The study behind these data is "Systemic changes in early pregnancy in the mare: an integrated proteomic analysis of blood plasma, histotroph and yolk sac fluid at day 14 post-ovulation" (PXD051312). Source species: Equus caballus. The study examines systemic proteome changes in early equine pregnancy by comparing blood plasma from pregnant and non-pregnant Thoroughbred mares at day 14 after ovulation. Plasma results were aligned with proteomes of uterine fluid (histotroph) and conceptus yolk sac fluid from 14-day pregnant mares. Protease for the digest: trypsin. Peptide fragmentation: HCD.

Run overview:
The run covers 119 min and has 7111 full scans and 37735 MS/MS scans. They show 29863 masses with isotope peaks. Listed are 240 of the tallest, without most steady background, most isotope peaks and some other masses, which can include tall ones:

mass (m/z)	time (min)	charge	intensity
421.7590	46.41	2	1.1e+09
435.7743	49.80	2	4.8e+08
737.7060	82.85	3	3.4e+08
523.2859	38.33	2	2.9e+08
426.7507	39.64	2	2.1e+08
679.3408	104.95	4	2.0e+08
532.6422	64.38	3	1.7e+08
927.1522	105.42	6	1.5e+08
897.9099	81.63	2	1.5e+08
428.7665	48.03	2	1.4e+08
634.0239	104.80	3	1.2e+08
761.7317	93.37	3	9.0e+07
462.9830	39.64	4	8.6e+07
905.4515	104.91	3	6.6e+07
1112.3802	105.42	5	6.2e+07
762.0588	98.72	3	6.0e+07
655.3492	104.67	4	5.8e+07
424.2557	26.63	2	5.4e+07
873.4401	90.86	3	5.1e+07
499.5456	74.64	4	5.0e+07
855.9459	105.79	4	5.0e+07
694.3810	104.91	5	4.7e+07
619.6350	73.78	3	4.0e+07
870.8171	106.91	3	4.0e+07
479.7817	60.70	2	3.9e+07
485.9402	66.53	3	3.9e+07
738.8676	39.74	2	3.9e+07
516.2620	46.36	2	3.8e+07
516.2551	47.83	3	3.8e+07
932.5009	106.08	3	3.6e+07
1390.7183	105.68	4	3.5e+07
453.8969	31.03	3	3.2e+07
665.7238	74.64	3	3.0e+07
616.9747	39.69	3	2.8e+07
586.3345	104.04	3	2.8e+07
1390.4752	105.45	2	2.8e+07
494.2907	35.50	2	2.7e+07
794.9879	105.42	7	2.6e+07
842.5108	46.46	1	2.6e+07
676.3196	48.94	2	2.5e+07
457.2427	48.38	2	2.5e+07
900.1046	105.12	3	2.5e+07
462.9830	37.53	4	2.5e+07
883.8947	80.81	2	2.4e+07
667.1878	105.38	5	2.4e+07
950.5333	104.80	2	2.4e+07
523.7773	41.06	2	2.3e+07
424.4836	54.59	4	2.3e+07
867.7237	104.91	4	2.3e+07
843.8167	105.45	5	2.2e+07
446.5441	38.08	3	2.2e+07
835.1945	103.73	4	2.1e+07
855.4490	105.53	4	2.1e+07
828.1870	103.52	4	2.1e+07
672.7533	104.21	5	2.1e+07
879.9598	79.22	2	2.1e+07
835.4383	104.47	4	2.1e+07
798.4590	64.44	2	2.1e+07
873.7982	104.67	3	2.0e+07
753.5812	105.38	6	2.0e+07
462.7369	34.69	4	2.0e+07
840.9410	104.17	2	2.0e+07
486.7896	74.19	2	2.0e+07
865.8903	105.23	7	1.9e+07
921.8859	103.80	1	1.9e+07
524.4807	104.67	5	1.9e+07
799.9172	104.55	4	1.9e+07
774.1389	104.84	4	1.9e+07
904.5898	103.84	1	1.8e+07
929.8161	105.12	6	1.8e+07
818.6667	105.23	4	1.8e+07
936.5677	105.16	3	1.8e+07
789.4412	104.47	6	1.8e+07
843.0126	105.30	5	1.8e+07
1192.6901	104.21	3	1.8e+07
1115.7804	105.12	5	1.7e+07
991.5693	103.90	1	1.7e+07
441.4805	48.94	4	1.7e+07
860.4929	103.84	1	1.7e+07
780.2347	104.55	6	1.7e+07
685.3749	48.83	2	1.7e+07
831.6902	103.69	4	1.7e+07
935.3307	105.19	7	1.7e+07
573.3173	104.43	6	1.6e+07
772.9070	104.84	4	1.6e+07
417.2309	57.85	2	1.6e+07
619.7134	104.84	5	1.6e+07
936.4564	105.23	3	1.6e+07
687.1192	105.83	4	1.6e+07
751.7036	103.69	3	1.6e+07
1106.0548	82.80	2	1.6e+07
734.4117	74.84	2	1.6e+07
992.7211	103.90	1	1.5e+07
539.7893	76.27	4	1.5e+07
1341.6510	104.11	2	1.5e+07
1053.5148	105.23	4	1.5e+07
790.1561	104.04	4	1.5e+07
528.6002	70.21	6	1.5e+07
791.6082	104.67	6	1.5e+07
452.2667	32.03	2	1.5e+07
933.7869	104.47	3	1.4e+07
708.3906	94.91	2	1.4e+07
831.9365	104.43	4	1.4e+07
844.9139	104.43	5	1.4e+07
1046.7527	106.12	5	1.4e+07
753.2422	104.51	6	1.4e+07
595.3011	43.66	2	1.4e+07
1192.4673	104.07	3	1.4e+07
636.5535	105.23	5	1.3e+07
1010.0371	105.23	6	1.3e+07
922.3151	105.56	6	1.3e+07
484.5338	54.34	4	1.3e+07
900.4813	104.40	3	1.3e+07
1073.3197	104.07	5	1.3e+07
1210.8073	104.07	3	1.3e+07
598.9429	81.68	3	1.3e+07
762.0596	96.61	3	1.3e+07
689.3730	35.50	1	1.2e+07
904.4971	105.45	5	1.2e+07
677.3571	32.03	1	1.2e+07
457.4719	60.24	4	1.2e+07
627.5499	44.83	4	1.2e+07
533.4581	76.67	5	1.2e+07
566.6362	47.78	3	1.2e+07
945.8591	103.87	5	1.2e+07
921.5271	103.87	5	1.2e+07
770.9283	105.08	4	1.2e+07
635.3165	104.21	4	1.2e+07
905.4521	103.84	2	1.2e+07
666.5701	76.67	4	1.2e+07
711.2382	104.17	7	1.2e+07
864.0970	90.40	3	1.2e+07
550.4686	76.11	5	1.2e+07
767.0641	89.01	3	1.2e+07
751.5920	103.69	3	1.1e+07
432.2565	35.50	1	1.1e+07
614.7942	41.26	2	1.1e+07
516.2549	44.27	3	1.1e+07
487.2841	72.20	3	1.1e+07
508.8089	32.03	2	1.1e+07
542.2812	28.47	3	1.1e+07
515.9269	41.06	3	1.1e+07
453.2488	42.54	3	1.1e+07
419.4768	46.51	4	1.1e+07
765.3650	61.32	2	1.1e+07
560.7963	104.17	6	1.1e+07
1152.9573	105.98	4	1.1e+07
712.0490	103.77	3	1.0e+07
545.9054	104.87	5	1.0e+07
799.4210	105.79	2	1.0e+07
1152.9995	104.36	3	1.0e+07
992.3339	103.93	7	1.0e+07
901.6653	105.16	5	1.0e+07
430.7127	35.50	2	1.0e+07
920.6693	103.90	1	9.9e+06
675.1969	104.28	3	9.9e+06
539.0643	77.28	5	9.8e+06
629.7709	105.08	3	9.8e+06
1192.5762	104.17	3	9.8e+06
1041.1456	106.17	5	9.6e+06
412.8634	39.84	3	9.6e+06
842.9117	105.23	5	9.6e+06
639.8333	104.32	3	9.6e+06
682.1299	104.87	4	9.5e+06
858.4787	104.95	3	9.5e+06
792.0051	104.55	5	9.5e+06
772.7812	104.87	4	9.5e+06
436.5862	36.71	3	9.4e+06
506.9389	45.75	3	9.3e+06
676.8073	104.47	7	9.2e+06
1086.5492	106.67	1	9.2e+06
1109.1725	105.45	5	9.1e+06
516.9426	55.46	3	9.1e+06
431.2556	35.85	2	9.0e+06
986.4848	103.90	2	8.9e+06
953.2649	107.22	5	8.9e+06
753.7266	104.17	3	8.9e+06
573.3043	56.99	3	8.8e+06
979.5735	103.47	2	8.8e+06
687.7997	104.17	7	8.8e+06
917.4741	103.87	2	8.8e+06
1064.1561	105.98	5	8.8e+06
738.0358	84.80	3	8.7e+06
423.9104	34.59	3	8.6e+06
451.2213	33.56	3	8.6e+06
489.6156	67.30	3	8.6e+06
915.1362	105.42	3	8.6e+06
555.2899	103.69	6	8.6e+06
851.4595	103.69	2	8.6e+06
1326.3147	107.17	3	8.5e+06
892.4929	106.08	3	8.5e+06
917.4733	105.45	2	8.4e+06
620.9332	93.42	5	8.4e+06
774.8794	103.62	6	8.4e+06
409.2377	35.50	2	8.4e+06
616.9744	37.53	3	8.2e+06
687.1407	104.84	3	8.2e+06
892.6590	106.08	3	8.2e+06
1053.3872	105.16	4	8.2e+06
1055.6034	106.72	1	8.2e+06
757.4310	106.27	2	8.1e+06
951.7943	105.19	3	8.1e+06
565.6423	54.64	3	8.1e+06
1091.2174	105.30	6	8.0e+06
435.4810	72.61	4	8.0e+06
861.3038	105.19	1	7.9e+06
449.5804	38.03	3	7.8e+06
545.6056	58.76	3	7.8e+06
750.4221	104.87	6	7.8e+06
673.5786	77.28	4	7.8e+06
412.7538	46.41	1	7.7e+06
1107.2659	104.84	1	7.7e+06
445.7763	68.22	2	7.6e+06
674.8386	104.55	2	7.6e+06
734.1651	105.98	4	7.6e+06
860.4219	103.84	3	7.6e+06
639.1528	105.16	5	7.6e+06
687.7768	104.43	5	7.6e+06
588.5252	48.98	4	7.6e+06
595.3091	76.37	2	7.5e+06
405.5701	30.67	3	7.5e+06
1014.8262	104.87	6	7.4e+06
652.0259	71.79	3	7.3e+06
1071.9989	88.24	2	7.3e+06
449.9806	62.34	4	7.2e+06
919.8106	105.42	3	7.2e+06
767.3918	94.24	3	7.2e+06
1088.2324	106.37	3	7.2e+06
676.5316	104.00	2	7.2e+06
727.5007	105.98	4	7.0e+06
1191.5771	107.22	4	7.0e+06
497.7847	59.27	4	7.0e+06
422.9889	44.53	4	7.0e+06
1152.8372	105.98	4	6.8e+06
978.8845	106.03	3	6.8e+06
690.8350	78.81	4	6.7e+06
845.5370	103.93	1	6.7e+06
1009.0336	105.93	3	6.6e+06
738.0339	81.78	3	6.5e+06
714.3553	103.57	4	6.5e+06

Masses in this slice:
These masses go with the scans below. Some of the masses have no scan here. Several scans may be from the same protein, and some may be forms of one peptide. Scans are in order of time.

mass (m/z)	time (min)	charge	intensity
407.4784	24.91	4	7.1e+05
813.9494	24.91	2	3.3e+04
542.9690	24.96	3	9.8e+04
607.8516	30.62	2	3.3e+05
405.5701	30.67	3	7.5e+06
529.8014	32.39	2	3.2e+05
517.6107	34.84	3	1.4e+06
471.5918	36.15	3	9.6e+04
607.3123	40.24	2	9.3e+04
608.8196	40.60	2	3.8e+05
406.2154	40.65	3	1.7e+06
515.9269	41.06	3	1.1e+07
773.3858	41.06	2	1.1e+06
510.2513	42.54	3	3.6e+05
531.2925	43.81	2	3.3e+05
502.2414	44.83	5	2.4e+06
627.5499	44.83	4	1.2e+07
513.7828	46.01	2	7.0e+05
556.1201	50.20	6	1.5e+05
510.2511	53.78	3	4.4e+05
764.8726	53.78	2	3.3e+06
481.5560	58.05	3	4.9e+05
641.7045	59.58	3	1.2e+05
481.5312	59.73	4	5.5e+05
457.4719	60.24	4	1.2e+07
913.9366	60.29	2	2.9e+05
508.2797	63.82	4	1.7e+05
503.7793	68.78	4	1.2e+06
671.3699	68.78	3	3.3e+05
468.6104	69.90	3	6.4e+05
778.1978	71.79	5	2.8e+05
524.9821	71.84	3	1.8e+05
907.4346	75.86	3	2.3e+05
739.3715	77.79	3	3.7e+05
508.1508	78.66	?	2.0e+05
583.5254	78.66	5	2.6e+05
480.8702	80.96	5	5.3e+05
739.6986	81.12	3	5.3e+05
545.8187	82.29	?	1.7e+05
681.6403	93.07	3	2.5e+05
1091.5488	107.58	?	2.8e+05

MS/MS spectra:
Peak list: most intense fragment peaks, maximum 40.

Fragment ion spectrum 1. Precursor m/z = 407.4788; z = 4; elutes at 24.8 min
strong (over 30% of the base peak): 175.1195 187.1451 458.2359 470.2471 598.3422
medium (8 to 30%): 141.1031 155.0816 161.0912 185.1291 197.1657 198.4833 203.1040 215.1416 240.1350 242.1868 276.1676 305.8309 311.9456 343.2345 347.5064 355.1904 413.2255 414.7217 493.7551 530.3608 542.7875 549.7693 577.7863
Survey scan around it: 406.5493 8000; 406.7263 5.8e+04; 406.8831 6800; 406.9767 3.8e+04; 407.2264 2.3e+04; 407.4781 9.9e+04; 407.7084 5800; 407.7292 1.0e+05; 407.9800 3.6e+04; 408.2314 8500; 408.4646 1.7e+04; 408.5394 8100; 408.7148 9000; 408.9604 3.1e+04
Peak annotations:
175.1195,y1
187.1451,IT-CO internal
215.1416,IT internal
242.1868,b2
276.1676,y2
305.8309,y8 3+
343.2345,b3
355.1904,y6-H2O 2+
413.2255,y3
414.7217,y7 2+
458.2359,y8 2+
470.2471,y4
493.7551,y9 2+
577.7863,y11-NH3 2+
598.3422,y5
Likeliest peptide: KITIGQASTEKGHTR, probability 99%
Source protein: C-1-tetrahydrofolate synthase, cytoplasmic (MTHFD1, A0A9L0SVF2)

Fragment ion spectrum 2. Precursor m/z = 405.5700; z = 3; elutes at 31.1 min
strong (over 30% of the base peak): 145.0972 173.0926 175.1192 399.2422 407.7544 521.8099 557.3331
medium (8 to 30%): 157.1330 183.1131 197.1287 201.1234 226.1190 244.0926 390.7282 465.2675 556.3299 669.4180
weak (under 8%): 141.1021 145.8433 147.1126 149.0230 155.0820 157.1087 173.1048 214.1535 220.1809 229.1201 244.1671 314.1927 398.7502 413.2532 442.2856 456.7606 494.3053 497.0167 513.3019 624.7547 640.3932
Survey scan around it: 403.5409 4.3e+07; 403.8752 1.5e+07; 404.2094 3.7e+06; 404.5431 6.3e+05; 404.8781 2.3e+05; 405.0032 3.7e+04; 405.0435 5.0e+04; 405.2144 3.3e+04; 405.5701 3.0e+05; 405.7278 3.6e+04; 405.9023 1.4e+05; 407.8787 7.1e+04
Peak annotations:
145.0972,a2
155.0820,b2-H2O
157.1087,y1-H2O
173.0926,b2
175.1192,y1
201.1234,LD-CO internal
229.1201,LD internal
244.0926,DQ internal
314.1927,y2-NH3
399.2422,y6-NH3 2+
407.7544,y6 2+
442.2856,y3-NH3
465.2675,y7 2+
513.3019,y8-NH3 2+
521.8099,y8 2+
556.3299,y4-NH3
557.3331,y9 2+
669.4180,y5-NH3
Likeliest peptide: TALDQINKRR, probability 99%
Source protein: Histidine-rich glycoprotein (hrg, A0A915VF08)

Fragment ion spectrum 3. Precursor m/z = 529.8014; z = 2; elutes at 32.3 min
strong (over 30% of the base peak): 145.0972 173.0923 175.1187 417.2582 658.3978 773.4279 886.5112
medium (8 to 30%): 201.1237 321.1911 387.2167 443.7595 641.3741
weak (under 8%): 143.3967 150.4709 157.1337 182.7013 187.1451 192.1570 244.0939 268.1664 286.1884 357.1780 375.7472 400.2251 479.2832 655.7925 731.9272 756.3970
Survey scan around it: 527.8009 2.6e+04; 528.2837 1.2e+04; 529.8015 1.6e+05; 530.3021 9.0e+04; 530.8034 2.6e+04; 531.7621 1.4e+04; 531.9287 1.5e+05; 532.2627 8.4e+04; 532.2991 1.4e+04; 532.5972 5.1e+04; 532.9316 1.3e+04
Relative to scan 2, the neutral mass is about 156.10 Da lighter. Recurring here: scan 2's b2 and y1. Shifted by that mass, divided by the ion's charge: scan 2's y7 2+ to 387.2167 (y6 2+ here), y8 2+ to 443.7595 (y7 2+ here), y9 2+ to 479.2832 (y8 2+ here).
Peak annotations:
145.0972,a2
173.0923,b2
175.1187,y1
244.0939,DQ internal
268.1664,b3-H2O
286.1884,y2-NH3
321.1911,y5-NH3 2+
357.1780,LDQ internal
387.2167,y6 2+
400.2251,y3-NH3
417.2582,y3
443.7595,y7 2+
479.2832,y8 2+
641.3741,y5-NH3
658.3978,y5
756.3970,b7
773.4279,y6
886.5112,y7
Likeliest peptide: TALDQINKR, probability 99%
Source protein: Histidine-rich glycoprotein (hrg, A0A915VF08)

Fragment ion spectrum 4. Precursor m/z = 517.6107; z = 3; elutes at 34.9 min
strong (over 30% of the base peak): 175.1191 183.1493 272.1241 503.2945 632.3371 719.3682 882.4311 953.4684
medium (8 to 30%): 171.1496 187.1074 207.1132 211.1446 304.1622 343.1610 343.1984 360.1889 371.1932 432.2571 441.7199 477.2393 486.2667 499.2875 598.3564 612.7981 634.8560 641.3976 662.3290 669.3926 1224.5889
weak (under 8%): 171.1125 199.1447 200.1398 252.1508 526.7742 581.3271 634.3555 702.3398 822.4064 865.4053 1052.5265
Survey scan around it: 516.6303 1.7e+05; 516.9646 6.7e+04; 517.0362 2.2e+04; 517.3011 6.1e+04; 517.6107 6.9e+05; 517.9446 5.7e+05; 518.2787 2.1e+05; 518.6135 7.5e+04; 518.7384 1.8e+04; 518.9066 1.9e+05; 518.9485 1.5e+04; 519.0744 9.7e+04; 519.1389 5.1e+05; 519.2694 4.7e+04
Peak annotations:
171.1125,VA internal
171.1496,VV-CO internal
175.1191,y1
199.1447,VV internal
200.1398,AK internal
211.1446,b2-NH3
252.1508,y4 2+
272.1241,VGD internal
304.1622,y2
343.1610,GDVA internal
360.1889,y6 2+
371.1932,VVGD internal
432.2571,y3
441.7199,y7 2+
477.2393,y8 2+
486.2667,y4-NH3
499.2875,b5
503.2945,y4
526.7742,y9 2+
581.3271,b6-NH3
598.3564,b6
612.7981,y11 2+
632.3371,y5
641.3976,a7
662.3290,y12 2+
669.3926,b7
702.3398,y6-NH3
719.3682,y6
865.4053,y7-NH3
882.4311,y7
953.4684,y8
1224.5889,y11
Likeliest peptide: KVVGDVAYSEAKER, probability 99%
Source protein: C-1-tetrahydrofolate synthase, cytoplasmic (MTHFD1, A0A9L0SVF2)

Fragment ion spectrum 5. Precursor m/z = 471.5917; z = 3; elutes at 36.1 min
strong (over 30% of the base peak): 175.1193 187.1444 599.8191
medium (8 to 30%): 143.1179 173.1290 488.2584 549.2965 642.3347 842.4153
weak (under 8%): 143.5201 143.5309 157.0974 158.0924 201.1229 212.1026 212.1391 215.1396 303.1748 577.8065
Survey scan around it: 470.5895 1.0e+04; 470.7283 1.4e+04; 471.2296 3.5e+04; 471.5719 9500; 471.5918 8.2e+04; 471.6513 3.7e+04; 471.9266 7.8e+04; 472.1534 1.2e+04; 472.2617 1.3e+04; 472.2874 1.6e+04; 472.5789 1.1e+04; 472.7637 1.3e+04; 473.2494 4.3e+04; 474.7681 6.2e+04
Peak annotations:
158.0924,y1-NH3
173.1290,TV-CO internal
175.1193,y1
187.1444,a2
201.1229,TV internal
212.1026,GPG internal
215.1396,b2
303.1748,y3
488.2584,y6
549.2965,y12 2+
599.8191,y13 2+
642.3347,y8
842.4153,y10
Likeliest peptide: TLTVRAEGPGGAGAR, probability 99%
Source protein: Protocadherin-16 (DCHS1, F6XB32)

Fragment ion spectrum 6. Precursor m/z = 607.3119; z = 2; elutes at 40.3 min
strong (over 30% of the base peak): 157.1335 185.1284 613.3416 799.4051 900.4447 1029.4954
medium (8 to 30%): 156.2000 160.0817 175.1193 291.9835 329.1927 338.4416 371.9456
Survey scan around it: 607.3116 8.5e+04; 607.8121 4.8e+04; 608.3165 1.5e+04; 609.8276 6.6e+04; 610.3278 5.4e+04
Peak annotations:
157.1335,a2
175.1193,y1
185.1284,b2
329.1927,y3
613.3416,y7
799.4051,y9
900.4447,y10
1029.4954,y11
Likeliest peptide: LAETGEGGGLGPR, probability 99%
Source protein: Protocadherin-16 (DCHS1, F6XB32)

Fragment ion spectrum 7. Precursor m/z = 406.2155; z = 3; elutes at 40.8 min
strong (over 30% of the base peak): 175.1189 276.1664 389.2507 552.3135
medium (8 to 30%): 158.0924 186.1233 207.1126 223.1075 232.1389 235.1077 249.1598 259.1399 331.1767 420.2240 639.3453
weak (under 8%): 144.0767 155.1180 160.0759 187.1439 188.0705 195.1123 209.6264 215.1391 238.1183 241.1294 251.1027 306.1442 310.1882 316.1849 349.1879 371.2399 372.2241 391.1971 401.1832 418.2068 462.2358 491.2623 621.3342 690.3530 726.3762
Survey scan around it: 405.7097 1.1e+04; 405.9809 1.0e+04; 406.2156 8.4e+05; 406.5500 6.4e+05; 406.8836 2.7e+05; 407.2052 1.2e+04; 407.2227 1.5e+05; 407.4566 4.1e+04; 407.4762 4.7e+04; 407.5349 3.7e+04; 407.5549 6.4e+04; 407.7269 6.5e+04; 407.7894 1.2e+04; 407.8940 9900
Peak annotations:
158.0924,y1-NH3
175.1189,y1
186.1233,b2
187.1439,LT-CO internal
207.1126,YA-CO internal
215.1391,LT internal
223.1075,SY-CO internal
235.1077,YA internal
251.1027,SY internal
259.1399,y2-NH3
276.1664,y2
306.1442,YAA internal
331.1767,b3-H2O
349.1879,b3
371.2399,y3-H2O
372.2241,y3-NH3
389.2507,y3
420.2240,b4
462.2358,b9-H2O 2+
491.2623,b5
552.3135,y4
621.3342,y5-H2O
639.3453,y5
726.3762,y6
Likeliest peptide: GKYAASSYLTR, probability 99%
Source protein: Immmunoglobulin lambda light chain variable region (IGL, A0A0A1E6B6)

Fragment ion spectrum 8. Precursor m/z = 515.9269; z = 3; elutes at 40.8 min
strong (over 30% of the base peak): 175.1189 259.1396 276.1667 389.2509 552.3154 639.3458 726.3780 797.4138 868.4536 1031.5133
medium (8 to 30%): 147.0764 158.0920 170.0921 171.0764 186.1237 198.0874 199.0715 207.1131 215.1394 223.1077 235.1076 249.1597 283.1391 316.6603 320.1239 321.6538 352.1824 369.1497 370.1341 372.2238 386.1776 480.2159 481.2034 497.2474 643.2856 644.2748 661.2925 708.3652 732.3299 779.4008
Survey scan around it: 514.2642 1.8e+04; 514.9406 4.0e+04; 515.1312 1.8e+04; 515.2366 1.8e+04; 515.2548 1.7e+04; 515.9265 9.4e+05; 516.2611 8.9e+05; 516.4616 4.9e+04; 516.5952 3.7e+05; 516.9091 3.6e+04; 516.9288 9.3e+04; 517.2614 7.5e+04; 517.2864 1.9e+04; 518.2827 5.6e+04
Compared with scan 7, this peptide measures about 329.13 Da heavier. Recurring here: scan 7's y1, y2, y3, y4, y5 and y6.
Peak annotations:
158.0920,y1-NH3
175.1189,y1
186.1237,y3-H2O 2+
198.0874,b2-H2O
199.0715,b2-NH3
207.1131,YA-CO internal
215.1394,LT internal
235.1076,YA internal
259.1396,y2-NH3
276.1667,y2
369.1497,b4-H2O
370.1341,b4-NH3
372.2238,y3-NH3
389.2509,y3
497.2474,b5-H2O
552.3154,y4
639.3458,y5
661.2925,b6-NH3
708.3652,y6-H2O
726.3780,y6
732.3299,b7-NH3
779.4008,y7-H2O
797.4138,y7
868.4536,y8
1031.5133,y9
Likeliest peptide: QSNGKYAASSYLTR, probability 99%
Source protein: Immmunoglobulin lambda light chain variable region (IGL, A0A0A1E6B6)

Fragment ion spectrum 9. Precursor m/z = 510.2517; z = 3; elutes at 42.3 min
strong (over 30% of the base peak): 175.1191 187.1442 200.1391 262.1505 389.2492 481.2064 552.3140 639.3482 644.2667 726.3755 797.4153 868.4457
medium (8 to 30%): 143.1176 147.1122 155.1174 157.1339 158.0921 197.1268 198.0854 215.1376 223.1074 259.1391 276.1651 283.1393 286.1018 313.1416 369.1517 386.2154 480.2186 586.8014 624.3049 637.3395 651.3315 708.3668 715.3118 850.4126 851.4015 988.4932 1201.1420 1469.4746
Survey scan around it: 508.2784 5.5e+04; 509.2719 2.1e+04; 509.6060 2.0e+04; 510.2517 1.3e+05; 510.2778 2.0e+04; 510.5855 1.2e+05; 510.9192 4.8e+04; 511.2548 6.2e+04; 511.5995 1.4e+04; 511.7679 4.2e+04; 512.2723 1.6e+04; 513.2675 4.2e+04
Compared with scan 8, the neutral mass is about 17.03 Da lighter. Shared peaks include scan 8's y1, y2, y3, y4, y5, y6, y7 and y8.
Peak annotations:
158.0921,y1-NH3
175.1191,y1
187.1442,LT-CO internal
197.1268,LT-H2O internal
215.1376,LT internal
259.1391,y2-NH3
276.1651,y2
389.2492,y3
480.2186,b5-H2O
481.2064,b5-NH3
552.3140,y4
639.3482,y5
644.2667,b6-NH3
708.3668,y6-H2O
715.3118,b7-NH3
726.3755,y6
797.4153,y7
868.4457,y8
Likeliest peptide: [-17.0265]-QSNGKYAASSYLTR, probability 99%
Source protein: Immmunoglobulin lambda light chain variable region (IGL, A0A0A1E6B6)

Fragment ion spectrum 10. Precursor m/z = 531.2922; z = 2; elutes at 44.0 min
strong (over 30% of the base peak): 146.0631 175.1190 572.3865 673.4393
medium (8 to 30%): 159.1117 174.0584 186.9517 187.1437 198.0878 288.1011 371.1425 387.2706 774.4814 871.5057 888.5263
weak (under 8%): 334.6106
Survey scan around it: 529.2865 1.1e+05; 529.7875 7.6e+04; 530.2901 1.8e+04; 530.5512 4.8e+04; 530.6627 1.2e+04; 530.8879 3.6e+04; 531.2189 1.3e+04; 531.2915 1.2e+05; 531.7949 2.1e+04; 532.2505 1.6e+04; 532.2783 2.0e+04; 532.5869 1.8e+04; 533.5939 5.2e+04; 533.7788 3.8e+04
Peak annotations:
146.0631,a1
174.0584,b1
175.1190,y1
288.1011,b2
371.1425,b3-H2O
387.2706,y3
572.3865,y5
673.4393,y6
774.4814,y7
871.5057,y8-NH3
888.5263,y8
Likeliest peptide: [+42.0106]-MNTTGKVIR, probability 99%
Source protein: Alcohol dehydrogenase 6 (LOC111772844, A0A3Q2I1E6)

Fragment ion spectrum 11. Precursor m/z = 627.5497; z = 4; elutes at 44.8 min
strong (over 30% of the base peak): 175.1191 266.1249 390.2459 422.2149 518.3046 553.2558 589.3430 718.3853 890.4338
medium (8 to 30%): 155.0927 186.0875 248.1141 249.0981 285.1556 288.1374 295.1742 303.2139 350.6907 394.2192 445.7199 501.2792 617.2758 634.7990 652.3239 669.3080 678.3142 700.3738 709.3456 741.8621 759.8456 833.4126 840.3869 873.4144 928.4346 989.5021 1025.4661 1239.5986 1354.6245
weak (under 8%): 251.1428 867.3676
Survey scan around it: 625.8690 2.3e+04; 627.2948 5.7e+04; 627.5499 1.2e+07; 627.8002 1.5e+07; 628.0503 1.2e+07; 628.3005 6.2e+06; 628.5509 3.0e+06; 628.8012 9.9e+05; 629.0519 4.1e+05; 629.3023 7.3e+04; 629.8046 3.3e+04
Peak annotations:
175.1191,y1
186.0875,QG internal
248.1141,b2-H2O
249.0981,b2-NH3
251.1428,y4-NH3 2+
266.1249,b2
285.1556,QGV internal
288.1374,GVM internal
295.1742,y5 2+
303.2139,y2
350.6907,y6-H2O 2+
390.2459,y3
394.2192,a4
422.2149,b4
445.7199,y8 2+
501.2792,y4-NH3
518.3046,y4
553.2558,b5
589.3430,y5
634.7990,b12 2+
652.3239,b6
669.3080,b13-H2O 2+
678.3142,b13 2+
700.3738,y6-H2O
709.3456,b7
718.3853,y6
741.8621,y13 2+
759.8456,b14 2+
833.4126,y7
840.3869,b8
873.4144,y8-NH3
890.4338,y8
928.4346,y17 2+
989.5021,y9
1025.4661,b10
1239.5986,y11
1354.6245,y12
Likeliest peptide: HQGVMVGMGQKDSYVGDEAQSKR, probability 99%
Source protein: Actin, cytoplasmic 1 (ACTB, P60708)

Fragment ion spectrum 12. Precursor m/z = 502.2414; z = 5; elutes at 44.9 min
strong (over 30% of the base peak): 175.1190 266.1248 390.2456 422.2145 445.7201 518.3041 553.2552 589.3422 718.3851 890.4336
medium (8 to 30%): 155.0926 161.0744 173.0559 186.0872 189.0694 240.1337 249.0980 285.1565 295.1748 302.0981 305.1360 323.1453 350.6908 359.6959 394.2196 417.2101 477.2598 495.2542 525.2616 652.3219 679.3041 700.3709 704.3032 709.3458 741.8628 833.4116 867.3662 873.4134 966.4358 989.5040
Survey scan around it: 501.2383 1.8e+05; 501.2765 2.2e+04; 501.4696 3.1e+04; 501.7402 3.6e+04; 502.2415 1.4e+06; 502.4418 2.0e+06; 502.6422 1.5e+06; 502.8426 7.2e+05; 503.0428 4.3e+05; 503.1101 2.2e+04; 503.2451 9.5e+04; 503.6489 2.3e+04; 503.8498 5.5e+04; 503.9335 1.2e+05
Same neutral mass as scan 11, at another charge and at about the same time. Shared peaks include scan 11's y5, y5 2+, y6, y7, y8, y8 2+, y9 and y13 2+.
Peak annotations:
161.0744,GM-CO internal
173.0559,GD internal
175.1190,y1
186.0872,QG internal
189.0694,GM internal
240.1337,y6 3+
249.0980,b2-NH3
266.1248,b2
285.1565,QGV internal
295.1748,y5 2+
302.0981,GDE internal
305.1360,b3-H2O
323.1453,b3
350.6908,y6-H2O 2+
359.6959,y6 2+
390.2456,y3
394.2196,a4
417.2101,y7 2+
422.2145,b4
445.7201,y8 2+
495.2542,y9 2+
518.3041,y4
525.2616,a5
553.2552,b5
589.3422,y5
652.3219,b6
700.3709,y6-H2O
709.3458,b7
718.3851,y6
741.8628,y13 2+
833.4116,y7
873.4134,y8-NH3
890.4336,y8
989.5040,y9
Likeliest peptide: HQGVMVGMGQKDSYVGDEAQSKR, probability 99%
Source protein: Actin, cytoplasmic 1 (ACTB, P60708)

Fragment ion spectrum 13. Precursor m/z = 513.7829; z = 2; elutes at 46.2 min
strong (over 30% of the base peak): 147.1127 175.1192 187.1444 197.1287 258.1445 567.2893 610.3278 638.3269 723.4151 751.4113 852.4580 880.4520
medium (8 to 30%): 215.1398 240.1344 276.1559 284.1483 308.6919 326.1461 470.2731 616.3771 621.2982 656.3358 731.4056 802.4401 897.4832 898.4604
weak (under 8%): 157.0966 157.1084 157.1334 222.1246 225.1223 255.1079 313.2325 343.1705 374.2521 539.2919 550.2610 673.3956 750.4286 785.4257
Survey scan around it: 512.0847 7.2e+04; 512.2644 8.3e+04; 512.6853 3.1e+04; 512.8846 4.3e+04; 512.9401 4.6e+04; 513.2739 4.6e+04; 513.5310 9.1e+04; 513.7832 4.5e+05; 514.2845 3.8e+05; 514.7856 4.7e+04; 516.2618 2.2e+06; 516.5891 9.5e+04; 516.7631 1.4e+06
Peak annotations:
147.1127,y1
197.1287,a2
225.1223,b2
258.1445,y2-H2O
276.1559,y2
284.1483,b5 2+
308.6919,y5 2+
343.1705,ADR internal
470.2731,RALE internal
539.2919,a5
550.2610,b5-NH3
567.2893,b5
610.3278,a6
616.3771,y5
621.2982,b6-NH3
638.3269,b6
723.4151,a7
731.4056,y6
751.4113,b7
802.4401,y7
852.4580,a8
880.4520,b8
Likeliest peptide: [-17.0265]-QLADRALEK, probability 99%
Source protein: Histidine-rich glycoprotein (hrg, A0A915VF08)

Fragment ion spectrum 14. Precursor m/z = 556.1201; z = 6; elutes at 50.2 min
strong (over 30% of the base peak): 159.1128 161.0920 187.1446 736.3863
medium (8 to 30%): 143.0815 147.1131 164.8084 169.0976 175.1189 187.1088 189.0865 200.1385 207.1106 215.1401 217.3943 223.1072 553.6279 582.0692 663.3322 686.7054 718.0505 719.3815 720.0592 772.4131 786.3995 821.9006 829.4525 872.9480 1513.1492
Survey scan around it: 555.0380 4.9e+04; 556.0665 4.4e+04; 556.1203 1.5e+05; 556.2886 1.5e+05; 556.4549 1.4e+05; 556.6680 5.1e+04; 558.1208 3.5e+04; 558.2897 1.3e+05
Peak annotations: no ion series assigned
Likeliest peptide: no confident match

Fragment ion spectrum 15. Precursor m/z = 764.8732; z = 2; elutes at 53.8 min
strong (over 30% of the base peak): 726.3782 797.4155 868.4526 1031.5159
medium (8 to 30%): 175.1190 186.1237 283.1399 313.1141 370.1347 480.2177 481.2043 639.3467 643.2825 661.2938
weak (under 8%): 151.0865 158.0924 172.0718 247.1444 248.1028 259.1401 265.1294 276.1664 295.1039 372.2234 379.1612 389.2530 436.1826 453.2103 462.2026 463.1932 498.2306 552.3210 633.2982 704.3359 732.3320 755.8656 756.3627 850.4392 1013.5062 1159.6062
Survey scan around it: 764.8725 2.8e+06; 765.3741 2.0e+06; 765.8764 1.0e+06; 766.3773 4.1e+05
The same neutral mass as scan 9, at another charge, but 11 min later. The peaks in common include that scan's y1, y2, y3, y5, y6, y7 and y8.
Peak annotations:
158.0924,y1-NH3
172.0718,NG internal
175.1190,y1
186.1237,GK internal
259.1401,y2-NH3
276.1664,y2
295.1039,b3-H2O
313.1141,b3
370.1347,b4
372.2234,y3-NH3
389.2530,y3
480.2177,b5-H2O
481.2043,b5-NH3
498.2306,b5
633.2982,a6
639.3467,y5
643.2825,b6-H2O
661.2938,b6
704.3359,a7
726.3782,y6
732.3320,b7
755.8656,precursor-H2O 2+
756.3627,precursor-NH3 2+
797.4155,y7
850.4392,y8-H2O
868.4526,y8
1013.5062,y9-H2O
1031.5159,y9
1159.6062,y10
Likeliest peptide: [-17.0265]-QSNGKYAASSYLTR, probability 99%
Source protein: Immmunoglobulin lambda light chain variable region (IGL, A0A0A1E6B6)

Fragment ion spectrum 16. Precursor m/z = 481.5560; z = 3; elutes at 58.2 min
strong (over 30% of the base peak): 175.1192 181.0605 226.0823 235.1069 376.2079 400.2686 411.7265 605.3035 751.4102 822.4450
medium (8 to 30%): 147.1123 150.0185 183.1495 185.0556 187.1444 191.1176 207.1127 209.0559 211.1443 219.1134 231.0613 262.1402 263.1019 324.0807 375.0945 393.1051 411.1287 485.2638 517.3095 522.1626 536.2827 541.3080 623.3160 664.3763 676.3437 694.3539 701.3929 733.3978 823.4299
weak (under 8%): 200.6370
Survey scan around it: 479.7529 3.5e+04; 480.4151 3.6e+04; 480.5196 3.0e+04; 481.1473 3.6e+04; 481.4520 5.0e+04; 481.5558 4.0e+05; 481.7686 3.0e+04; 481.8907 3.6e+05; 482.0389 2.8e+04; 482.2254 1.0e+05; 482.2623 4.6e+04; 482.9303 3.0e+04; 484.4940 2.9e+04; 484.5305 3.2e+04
Peak annotations:
147.1123,y1
191.1176,FA-CO internal
207.1127,SF-CO internal
219.1134,FA internal
226.0823,b2-H2O
231.0613,DD internal
235.1069,SF internal
262.1402,y2
263.1019,DF internal
376.2079,y6 2+
411.7265,y7 2+
485.2638,y8 2+
517.3095,y4
664.3763,y5
733.3978,y6-H2O
751.4102,y6
822.4450,y7
Likeliest peptide: ENDDFASFRVDK, probability 99%
Source protein: Histidine-rich glycoprotein (hrg, A0A915VF08)

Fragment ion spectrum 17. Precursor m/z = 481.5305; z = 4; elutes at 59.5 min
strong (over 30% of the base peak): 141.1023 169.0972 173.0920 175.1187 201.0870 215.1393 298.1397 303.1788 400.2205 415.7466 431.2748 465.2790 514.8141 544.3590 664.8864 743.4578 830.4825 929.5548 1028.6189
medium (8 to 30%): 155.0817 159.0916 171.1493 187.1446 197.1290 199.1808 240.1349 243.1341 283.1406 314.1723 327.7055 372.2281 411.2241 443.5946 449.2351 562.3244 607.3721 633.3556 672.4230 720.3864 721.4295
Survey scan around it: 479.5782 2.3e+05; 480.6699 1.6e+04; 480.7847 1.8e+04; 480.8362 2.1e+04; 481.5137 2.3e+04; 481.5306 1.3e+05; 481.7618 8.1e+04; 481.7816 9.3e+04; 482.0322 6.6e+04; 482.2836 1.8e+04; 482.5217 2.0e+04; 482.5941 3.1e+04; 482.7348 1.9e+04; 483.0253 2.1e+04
Peak annotations:
141.1023,a2
169.0972,b2
173.0920,AE-CO internal
175.1187,y1
201.0870,AE internal
215.1393,EI-CO internal
240.1349,b3
243.1341,EI internal
298.1397,PAE internal
303.1788,y2
314.1723,AEI internal
372.2281,y6 2+
400.2205,N[+0.9840]GKV internal
411.2241,PAEI internal
415.7466,y7 2+
431.2748,y3
443.5946,y12 3+
465.2790,y8 2+
514.8141,y9 2+
544.3590,y4
607.3721,y11 2+
664.8864,y12 2+
672.4230,y5
721.4295,y13 2+
743.4578,y6
830.4825,y7
929.5548,y8
1028.6189,y9
Likeliest peptide: APAEILN[+0.9840]GKVVSAQIKQR, probability 99%
Source protein: C-1-tetrahydrofolate synthase, cytoplasmic (MTHFD1, A0A9L0SVF2)

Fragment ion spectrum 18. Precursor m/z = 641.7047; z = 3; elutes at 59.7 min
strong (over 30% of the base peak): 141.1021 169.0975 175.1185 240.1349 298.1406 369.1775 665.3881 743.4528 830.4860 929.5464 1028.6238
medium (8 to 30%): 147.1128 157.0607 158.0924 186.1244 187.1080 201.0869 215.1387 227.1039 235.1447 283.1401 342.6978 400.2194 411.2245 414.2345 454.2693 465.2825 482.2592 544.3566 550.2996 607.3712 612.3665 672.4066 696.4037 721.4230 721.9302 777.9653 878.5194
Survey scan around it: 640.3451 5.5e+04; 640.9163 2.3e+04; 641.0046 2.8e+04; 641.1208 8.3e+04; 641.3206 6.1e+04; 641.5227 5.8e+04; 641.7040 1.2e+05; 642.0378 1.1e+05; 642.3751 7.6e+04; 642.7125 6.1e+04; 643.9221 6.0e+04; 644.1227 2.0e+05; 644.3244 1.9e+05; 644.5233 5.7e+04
Same neutral mass as scan 17, in a different charge state and at about the same time. Recurring here: that scan's y5, y6, y7, y8, y8 2+, y9, y11 2+ and y13 2+.
Peak annotations:
141.1021,a2
158.0924,y1-NH3
169.0975,b2
175.1185,y1
186.1244,GK internal
187.1080,VS internal
201.0869,AE internal
240.1349,b3
298.1406,PAE internal
369.1775,b4
400.2194,N[+0.9840]GKV internal
411.2245,PAEI internal
414.2345,LN[+0.9840]GK internal
454.2693,a5
465.2825,y8 2+
482.2592,b5
544.3566,y4
607.3712,y11 2+
672.4066,y5
721.4230,y13 2+
721.9302,y13 2+ isotope
743.4528,y6
777.9653,y14 2+
830.4860,y7
929.5464,y8
1028.6238,y9
Likeliest peptide: APAEILN[+0.9840]GKVVSAQIKQR, probability 90%
Source protein: C-1-tetrahydrofolate synthase, cytoplasmic (MTHFD1, A0A9L0SVF2)

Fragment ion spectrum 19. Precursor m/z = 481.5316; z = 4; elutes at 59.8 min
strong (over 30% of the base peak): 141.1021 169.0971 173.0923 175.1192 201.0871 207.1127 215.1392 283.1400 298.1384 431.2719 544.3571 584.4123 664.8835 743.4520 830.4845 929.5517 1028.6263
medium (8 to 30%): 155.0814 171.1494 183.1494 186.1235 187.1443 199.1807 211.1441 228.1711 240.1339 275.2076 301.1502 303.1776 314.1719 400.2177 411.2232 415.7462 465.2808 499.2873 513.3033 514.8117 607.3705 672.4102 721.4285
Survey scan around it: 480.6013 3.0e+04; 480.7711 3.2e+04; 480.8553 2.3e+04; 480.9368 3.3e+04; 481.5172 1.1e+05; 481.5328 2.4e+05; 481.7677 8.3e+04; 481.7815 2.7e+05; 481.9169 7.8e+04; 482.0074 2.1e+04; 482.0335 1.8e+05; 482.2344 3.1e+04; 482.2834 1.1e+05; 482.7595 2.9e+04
The same precursor as scan 17 and at about the same time. Recurring here: scan 17's y7 2+, y8, y8 2+, y9, y9 2+, y11 2+, y12 2+ and y13 2+.
Peak annotations:
141.1021,a2
169.0971,b2
173.0923,AE-CO internal
175.1192,y1
186.1235,GK internal
201.0871,AE internal
228.1711,KV internal
240.1339,b3
298.1384,PAE internal
301.1502,N[+0.9840]GK internal
303.1776,y2
314.1719,AEI internal
400.2177,N[+0.9840]GKV internal
411.2232,PAEI internal
415.7462,y7 2+
431.2719,y3
465.2808,y8 2+
514.8117,y9 2+
544.3571,y4
607.3705,y11 2+
664.8835,y12 2+
672.4102,y5
721.4285,y13 2+
743.4520,y6
830.4845,y7
929.5517,y8
1028.6263,y9
Likeliest peptide: APAEILN[+0.9840]GKVVSAQIKQR, probability 98%
Source protein: C-1-tetrahydrofolate synthase, cytoplasmic (MTHFD1, A0A9L0SVF2)

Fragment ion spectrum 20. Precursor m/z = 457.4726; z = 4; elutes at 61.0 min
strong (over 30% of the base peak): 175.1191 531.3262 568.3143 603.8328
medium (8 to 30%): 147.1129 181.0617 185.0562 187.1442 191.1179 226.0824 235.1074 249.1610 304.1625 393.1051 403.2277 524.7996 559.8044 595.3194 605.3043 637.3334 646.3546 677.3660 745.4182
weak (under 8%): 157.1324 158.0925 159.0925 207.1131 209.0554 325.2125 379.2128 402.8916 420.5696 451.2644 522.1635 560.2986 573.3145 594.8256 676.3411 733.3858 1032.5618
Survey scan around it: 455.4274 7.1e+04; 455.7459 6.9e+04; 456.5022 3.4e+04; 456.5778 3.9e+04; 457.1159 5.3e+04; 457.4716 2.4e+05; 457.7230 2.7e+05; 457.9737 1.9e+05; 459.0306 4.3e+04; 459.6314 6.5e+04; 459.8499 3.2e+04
Compared with scan 16, this peptide measures about 384.22 Da heavier. Shifted by that mass, divided by the ion's charge: scan 16's y1 to 531.3262 (y4 here), y2 to 646.3546 (y5 here), y6 2+ to 568.3143 (y9 2+ here), y7 2+ to 603.8328 (y10 2+ here), y8 2+ to 677.3660 (y11 2+ here).
Peak annotations:
158.0925,y1-NH3
175.1191,y1
207.1131,SF-CO internal
226.0824,b2-H2O
235.1074,SF internal
304.1625,y2
379.2128,y9 3+
402.8916,y10 3+
403.2277,y3
451.2644,y7 2+
524.7996,y8 2+
531.3262,y4
559.8044,y9-NH3 2+
568.3143,y9 2+
594.8256,y10-H2O 2+
595.3194,y10-NH3 2+
603.8328,y10 2+
646.3546,y5
677.3660,y11 2+
745.4182,y6
Likeliest peptide: ENDDFASFRVDKVER, probability 99%
Source protein: Histidine-rich glycoprotein (hrg, A0A915VF08)

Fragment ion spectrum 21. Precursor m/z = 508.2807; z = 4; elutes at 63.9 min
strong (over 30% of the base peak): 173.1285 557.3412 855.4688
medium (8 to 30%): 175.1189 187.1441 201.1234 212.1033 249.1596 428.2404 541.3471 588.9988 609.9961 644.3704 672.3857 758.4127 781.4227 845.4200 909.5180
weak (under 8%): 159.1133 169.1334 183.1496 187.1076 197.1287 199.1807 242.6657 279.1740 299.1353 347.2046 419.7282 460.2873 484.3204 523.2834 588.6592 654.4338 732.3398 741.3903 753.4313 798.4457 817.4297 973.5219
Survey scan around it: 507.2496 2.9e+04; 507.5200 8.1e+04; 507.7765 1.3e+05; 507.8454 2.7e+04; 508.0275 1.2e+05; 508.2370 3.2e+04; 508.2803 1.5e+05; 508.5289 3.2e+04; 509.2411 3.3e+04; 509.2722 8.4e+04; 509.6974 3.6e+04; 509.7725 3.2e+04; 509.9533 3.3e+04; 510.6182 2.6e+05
Peak annotations:
173.1285,a2
175.1189,y1
201.1234,b2
212.1033,PN internal
279.1740,y5 2+
299.1353,PNS internal
347.2046,y3
419.7282,y8-NH3 2+
428.2404,y8 2+
460.2873,y4
557.3412,y5
609.9961,y16 3+
644.3704,y6
741.3903,y7-NH3
758.4127,y7
855.4688,y8
Likeliest peptide: SLLM[+15.9949]ERDALKPNSPLTAR isolated at M+2, probability 99%
Source protein: Tetratricopeptide repeat protein 38 (TTC38, A0A9L0R623)

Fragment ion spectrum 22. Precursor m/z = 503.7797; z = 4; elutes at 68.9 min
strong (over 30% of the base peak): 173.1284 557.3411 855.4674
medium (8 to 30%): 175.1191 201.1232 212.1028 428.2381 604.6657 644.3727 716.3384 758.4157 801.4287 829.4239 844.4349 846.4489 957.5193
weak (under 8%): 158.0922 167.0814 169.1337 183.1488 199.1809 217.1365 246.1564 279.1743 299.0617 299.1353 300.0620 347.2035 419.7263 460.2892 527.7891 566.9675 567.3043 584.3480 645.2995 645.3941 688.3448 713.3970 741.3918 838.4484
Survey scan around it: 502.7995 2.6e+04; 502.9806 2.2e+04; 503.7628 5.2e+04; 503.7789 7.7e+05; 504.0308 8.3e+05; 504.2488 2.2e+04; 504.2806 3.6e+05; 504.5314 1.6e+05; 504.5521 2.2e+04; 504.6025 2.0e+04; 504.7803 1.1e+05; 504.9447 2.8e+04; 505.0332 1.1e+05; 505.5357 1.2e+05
Peak annotations:
158.0922,y1-NH3
173.1284,a2
175.1191,y1
201.1232,b2
212.1028,PN internal
246.1564,y2
279.1743,y5 2+
299.1353,PNS internal
347.2035,y3
419.7263,y8-NH3 2+
428.2381,y8 2+
460.2892,y4
557.3411,y5
566.9675,y15 3+
567.3043,y15 3+ isotope
584.3480,y11 2+
604.6657,y16 3+
644.3727,y6
741.3918,y7-NH3
758.4157,y7
838.4484,y8-NH3
855.4674,y8
Likeliest peptide: SLLMERDALKPNSPLTAR, probability 99%
Source protein: Tetratricopeptide repeat protein 38 (TTC38, A0A9L0R623)

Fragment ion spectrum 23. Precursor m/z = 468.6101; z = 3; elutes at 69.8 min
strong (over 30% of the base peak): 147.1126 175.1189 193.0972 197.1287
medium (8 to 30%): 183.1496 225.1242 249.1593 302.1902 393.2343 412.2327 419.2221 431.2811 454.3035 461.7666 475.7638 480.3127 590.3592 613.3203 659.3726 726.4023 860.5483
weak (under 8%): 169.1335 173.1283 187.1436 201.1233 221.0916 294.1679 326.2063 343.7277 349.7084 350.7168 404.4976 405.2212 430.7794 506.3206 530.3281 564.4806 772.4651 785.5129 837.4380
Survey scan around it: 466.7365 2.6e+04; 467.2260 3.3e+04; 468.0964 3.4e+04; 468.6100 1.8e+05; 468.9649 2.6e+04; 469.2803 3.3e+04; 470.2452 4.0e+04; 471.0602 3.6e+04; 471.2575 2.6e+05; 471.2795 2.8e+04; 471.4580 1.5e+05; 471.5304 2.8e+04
Peak annotations:
147.1126,y1
193.0972,GY-CO internal
197.1287,a2
221.0916,GY internal
225.1242,b2
294.1679,HR internal
393.2343,VHR internal
419.2221,b7 2+
430.7794,y7 2+
454.3035,y4
475.7638,b8 2+
480.3127,y8 2+
506.3206,VHRL internal
590.3592,y10 2+
837.4380,b7
860.5483,y7
Likeliest peptide: [-17.0265]-QIGYVHRLPPLK, probability 99%
Source protein: Histidine-rich glycoprotein (hrg, A0A915VF08)

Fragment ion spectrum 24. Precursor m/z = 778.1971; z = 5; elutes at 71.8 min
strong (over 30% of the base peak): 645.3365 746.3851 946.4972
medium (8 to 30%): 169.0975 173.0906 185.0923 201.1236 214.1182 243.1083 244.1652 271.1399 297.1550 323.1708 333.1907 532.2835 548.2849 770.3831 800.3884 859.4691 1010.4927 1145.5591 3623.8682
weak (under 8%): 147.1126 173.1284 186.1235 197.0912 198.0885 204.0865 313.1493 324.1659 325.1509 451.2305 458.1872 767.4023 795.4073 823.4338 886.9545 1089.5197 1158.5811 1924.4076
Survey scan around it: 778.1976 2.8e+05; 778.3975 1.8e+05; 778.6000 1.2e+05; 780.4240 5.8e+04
Peak annotations:
147.1126,y1
173.0906,AT internal
173.1284,LS-CO internal
185.0923,PS internal
186.1235,a2
197.0912,b2-NH3
201.1236,LS internal
214.1182,b2
243.1083,NGA internal
271.1399,b3
313.1493,PSQ internal
323.1708,y5 2+
324.1659,b4-H2O
325.1509,b4-NH3
333.1907,y2
548.2849,y4
645.3365,y5
746.3851,y6
800.3884,b9
859.4691,y7
946.4972,y8
1010.4927,b11-NH3
1158.5811,y32 3+
Likeliest peptide: VNGAATTQGVQTTKPSKQSN[+0.9840]GKYAASSYLSLTPSQWK isolated at M+1, probability 80%; VNGAATTQGVQ[+0.9840]TTKPSKQSNGKYAASSYLSLTPSQWK isolated at M+1, probability 5%
Source protein: a variant or close relative of Immmunoglobulin lambda light chain variable region (IGL, A0A0A1E6B6)

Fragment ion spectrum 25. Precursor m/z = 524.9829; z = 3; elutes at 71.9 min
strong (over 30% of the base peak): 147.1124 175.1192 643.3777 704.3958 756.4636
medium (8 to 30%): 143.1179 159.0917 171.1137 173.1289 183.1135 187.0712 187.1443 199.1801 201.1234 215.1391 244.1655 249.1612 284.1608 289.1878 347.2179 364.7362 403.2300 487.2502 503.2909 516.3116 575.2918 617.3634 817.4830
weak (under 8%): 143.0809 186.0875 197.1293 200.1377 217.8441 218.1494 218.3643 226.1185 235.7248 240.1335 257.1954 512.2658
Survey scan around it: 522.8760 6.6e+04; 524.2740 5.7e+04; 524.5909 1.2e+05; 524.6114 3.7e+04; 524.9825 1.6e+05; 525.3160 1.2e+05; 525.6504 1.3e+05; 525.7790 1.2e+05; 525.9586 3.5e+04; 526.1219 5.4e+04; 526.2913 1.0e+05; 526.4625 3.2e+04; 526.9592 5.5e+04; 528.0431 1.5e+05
Peak annotations:
143.0809,AA internal
143.1179,LG-CO internal
147.1124,y1
171.1137,LG internal
186.0875,NA internal
187.0712,GE internal
187.1443,TL-CO internal
197.1293,TL-H2O internal
200.1377,y2-H2O
201.1234,y2-NH3
215.1391,TL internal
218.1494,y2
249.1612,b5-NH3 2+
257.1954,b2
289.1878,y3
403.2300,y4
516.3116,y5
617.3634,y6
643.3777,b6
704.3958,y7
756.4636,b7
817.4830,y8
Likeliest peptide: KKSLGELISTLNAAK, probability 99%
Source protein: Triosephosphate isomerase (TPI1, F6TZS9)

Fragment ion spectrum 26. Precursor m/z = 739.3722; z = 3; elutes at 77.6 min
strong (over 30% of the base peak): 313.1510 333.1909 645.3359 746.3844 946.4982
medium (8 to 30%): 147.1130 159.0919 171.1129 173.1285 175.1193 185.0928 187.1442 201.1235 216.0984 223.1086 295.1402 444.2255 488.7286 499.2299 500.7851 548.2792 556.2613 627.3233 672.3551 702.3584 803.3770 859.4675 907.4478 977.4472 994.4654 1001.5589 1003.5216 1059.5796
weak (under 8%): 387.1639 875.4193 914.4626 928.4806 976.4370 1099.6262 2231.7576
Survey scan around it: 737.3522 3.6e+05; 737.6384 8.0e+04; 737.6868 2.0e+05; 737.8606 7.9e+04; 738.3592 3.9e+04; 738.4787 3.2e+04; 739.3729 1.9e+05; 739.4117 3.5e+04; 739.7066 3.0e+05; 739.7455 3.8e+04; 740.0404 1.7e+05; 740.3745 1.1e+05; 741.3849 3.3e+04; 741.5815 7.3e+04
Peak annotations:
147.1130,y1
159.0919,imm(W)
173.1285,LS-CO internal
185.0928,PS internal
201.1235,LS internal
216.0984,b2
295.1402,PSQ-H2O internal
313.1510,PSQ internal
333.1909,y2
387.1639,b4
444.2255,y3-NH3
488.7286,b10-H2O 2+
499.2299,PSQW internal
548.2792,y4
627.3233,y5-H2O
645.3359,y5
746.3844,y6
803.3770,b8-NH3
859.4675,y7
928.4806,y8-H2O
946.4982,y8
976.4370,b10-H2O
977.4472,b10-H2O isotope
994.4654,b10
1059.5796,y9
Likeliest peptide: QSNGKYAASSYLSLTPSQWK, probability 99%
Source protein: a variant or close relative of Immmunoglobulin lambda light chain variable region (IGL, A0A0A1E6B6)

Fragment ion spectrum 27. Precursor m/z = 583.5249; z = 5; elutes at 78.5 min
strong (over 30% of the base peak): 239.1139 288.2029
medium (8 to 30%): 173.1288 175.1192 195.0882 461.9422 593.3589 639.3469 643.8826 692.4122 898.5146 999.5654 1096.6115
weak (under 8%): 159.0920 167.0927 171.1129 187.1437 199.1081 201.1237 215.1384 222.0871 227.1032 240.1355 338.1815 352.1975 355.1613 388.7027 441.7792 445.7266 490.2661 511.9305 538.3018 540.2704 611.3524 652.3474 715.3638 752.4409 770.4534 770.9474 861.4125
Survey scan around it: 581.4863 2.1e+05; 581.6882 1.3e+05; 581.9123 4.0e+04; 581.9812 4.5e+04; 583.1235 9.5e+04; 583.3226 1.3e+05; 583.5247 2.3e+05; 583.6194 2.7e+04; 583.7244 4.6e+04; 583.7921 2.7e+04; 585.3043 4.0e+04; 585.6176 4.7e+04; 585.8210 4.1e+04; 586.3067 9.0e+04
Peak annotations:
171.1129,PT-CO internal
173.1288,LS-CO internal
175.1192,y1
199.1081,PT internal
201.1237,LS internal
227.1032,PE internal
239.1139,b2
288.2029,y2
338.1815,HLS internal
352.1975,b3
355.1613,PEQ internal
388.7027,b7 2+
441.7792,y7 2+
445.7266,b8 2+
461.9422,y12 3+
593.3589,y10 2+
611.3524,a6
639.3469,b6
643.8826,y11 2+
692.4122,y12 2+
715.3638,b13 2+
752.4409,y6-NH3
770.4534,y14 2+
Likeliest peptide: THLSLSHNPEQKGVPTGFVLPIRDIR isolated at M+2, probability 99%
Source protein: C-1-tetrahydrofolate synthase, cytoplasmic (MTHFD1, A0A9L0SVF2)

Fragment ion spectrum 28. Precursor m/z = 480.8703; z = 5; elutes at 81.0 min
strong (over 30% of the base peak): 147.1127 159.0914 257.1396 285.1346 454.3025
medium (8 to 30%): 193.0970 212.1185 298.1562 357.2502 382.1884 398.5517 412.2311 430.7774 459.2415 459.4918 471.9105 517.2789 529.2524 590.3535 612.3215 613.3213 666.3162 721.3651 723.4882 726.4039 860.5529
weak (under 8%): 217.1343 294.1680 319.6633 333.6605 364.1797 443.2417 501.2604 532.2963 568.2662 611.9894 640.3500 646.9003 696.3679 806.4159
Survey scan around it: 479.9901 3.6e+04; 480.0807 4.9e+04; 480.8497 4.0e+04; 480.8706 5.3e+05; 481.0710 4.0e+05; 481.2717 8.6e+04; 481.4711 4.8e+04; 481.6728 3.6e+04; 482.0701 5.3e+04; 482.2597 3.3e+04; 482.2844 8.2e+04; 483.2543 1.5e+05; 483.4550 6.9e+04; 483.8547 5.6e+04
Against scan 23, this peptide measures about 996.51 Da heavier. The peaks in common include that scan's y1, y4, y7, y7 2+ and y10 2+.
Peak annotations:
147.1127,y1
159.0914,imm(W)
257.1396,a2
285.1346,b2
294.1680,HR internal
333.6605,b5 2+
357.2502,y3
364.1797,b3-H2O
382.1884,b3
430.7774,y7 2+
443.2417,WKQ internal
454.3025,y4
501.2604,a4
529.2524,b4
568.2662,PFHW internal
590.3535,y10 2+
611.9894,b14 3+
646.9003,y11 2+
666.3162,b5
721.3651,b11 2+
723.4882,y6
860.5529,y7
Likeliest peptide: HFPFHWKQIGYVHRLPPLK, probability 99%
Source protein: Histidine-rich glycoprotein (hrg, A0A915VF08)

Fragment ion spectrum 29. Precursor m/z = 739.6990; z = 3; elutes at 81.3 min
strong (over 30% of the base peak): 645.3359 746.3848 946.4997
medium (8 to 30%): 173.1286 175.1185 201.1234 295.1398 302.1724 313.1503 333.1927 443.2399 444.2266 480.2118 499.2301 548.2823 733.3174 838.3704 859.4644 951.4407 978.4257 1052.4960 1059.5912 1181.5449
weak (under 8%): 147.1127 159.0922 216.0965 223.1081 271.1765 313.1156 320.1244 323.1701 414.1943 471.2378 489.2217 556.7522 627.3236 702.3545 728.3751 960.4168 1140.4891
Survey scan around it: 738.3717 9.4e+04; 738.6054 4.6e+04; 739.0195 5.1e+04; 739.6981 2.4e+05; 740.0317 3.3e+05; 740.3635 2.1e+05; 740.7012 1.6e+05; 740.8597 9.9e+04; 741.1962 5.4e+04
Compared with scan 26, the neutral mass is about 0.98 Da heavier. Shared peaks include scan 26's y1, y2, y4, y5, y6, y7, y8 and y9.
Peak annotations:
147.1127,y1
159.0922,imm(W)
173.1286,LS-CO internal
201.1234,LS internal
216.0965,b2
295.1398,PSQ-H2O internal
302.1724,SLT internal
313.1156,b3-H2O
313.1503,PSQ internal
323.1701,y5 2+
333.1927,y2
443.2399,y3-H2O
444.2266,y3-NH3
489.2217,b10-H2O 2+
499.2301,PSQW internal
548.2823,y4
627.3236,y5-H2O
645.3359,y5
728.3751,y6-H2O
733.3174,b7-NH3
746.3848,y6
859.4644,y7
946.4997,y8
978.4257,b10-NH3
1059.5912,y9
1140.4891,b11-H2O
Likeliest peptide: QSN[+0.9840]GKYAASSYLSLTPSQWK, probability 75%
Source protein: a variant or close relative of Immmunoglobulin lambda light chain variable region (IGL, A0A0A1E6B6), if the peptide is right

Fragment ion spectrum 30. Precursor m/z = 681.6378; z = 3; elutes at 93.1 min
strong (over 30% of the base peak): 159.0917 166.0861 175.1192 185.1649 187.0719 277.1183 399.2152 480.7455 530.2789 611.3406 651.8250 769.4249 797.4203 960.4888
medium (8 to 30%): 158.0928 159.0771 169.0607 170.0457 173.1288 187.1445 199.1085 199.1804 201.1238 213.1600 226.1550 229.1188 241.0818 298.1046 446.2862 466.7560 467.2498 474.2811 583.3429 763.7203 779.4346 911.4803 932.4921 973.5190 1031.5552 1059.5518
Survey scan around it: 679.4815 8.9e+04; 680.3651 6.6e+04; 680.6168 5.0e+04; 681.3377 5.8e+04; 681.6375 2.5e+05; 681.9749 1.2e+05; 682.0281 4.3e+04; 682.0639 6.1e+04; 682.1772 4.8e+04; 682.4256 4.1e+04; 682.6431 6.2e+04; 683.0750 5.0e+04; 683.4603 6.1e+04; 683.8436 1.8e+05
Peak annotations:
159.0771,GE-CO internal
159.0917,imm(W)
166.0861,y1
169.0607,GE-H2O internal
187.0719,GE internal
277.1183,y2-H2O
399.2152,b6 2+
446.2862,a4
474.2811,b4
480.7455,b7 2+
530.2789,b8 2+
583.3429,a5
611.3406,b5
651.8250,b11 2+
769.4249,a6
797.4203,b6
932.4921,a7
960.4888,b7
1031.5552,a8
1059.5518,b8
Likeliest peptide: RAFVHWYVGEGMEEGEF, probability 90%
Source protein: Uncharacterized protein (F7ANC9)

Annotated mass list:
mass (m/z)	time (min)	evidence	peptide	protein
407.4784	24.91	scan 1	KITIGQASTEKGHTR	MTHFD1
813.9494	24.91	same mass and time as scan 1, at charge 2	KITIGQASTEKGHTR	MTHFD1
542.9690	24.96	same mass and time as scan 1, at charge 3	KITIGQASTEKGHTR	MTHFD1
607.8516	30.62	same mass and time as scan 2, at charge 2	TALDQINKRR	hrg
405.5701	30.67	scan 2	TALDQINKRR	hrg
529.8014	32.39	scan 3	TALDQINKR	hrg
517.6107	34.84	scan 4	KVVGDVAYSEAKER	MTHFD1
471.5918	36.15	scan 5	TLTVRAEGPGGAGAR	DCHS1
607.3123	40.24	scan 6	LAETGEGGGLGPR	DCHS1
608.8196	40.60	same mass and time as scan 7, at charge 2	GKYAASSYLTR	IGL
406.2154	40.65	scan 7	GKYAASSYLTR	IGL
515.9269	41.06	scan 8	QSNGKYAASSYLTR	IGL
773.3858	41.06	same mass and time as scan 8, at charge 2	QSNGKYAASSYLTR	IGL
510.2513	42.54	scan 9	[-17.0265]-QSNGKYAASSYLTR	IGL
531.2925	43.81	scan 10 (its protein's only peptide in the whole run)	[+42.0106]-MNTTGKVIR	Alcohol dehydrogenase 6 (A0A3Q2I1E6) (rests on one peptide)
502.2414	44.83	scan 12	HQGVMVGMGQKDSYVGDEAQSKR	ACTB
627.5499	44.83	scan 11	HQGVMVGMGQKDSYVGDEAQSKR	ACTB
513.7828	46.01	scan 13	[-17.0265]-QLADRALEK	hrg
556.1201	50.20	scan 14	not assigned	-
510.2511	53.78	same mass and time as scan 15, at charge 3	[-17.0265]-QSNGKYAASSYLTR	IGL
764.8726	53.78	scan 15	[-17.0265]-QSNGKYAASSYLTR	IGL
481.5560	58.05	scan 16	ENDDFASFRVDK	hrg
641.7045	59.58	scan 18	APAEILN[+0.9840]GKVVSAQIKQR	MTHFD1
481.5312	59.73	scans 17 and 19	APAEILN[+0.9840]GKVVSAQIKQR	MTHFD1
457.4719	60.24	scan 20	ENDDFASFRVDKVER	hrg
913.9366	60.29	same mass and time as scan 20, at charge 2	ENDDFASFRVDKVER	hrg
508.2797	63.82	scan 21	SLLM[+15.9949]ERDALKPNSPLTAR isolated at M+2	TTC38
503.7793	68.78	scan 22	SLLMERDALKPNSPLTAR	TTC38
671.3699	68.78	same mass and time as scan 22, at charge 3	SLLMERDALKPNSPLTAR	TTC38
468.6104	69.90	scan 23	[-17.0265]-QIGYVHRLPPLK	hrg
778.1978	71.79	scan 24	VNGAATTQGVQTTKPSKQSN[+0.9840]GKYAASSYLSLTPSQWK isolated at M+1 (uncertain)	a variant or close relative of IGL
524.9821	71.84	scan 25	KKSLGELISTLNAAK	TPI1
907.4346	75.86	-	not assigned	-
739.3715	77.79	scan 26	QSNGKYAASSYLSLTPSQWK	a variant or close relative of IGL
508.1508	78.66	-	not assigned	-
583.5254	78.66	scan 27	THLSLSHNPEQKGVPTGFVLPIRDIR isolated at M+2	MTHFD1
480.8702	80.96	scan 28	HFPFHWKQIGYVHRLPPLK	hrg
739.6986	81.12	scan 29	QSN[+0.9840]GKYAASSYLSLTPSQWK (uncertain)	a variant or close relative of IGL, if the peptide is right
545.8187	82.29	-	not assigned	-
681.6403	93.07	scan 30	RAFVHWYVGEGMEEGEF	Uncharacterized protein (F7ANC9)
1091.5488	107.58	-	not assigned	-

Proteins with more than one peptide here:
- Scans 1, 4, 17, 18, 19 and 27: 4 peptides of C-1-tetrahydrofolate synthase, cytoplasmic (MTHFD1, A0A9L0SVF2). These scans cover residues 2-19, 251-264, 543-557 and 867-892 of its 941 residues.
- Scans 2, 3, 13, 16, 20, 23 and 28: 7 peptides of Histidine-rich glycoprotein (hrg, A0A915VF08). These scans cover residues 36-45, 159-167, 171-185 and 431-449 of its 509 residues.
- Scans 5 and 6: 2 peptides of Protocadherin-16 (DCHS1, F6XB32). These scans cover residues 1399-1413 and 2532-2544 of its 3293 residues.
- Scans 7, 8, 9, 15, 24 and 26: 4 peptides of Immmunoglobulin lambda light chain variable region (IGL, A0A0A1E6B6) or of its close relatives. Scan 29 may belong here too.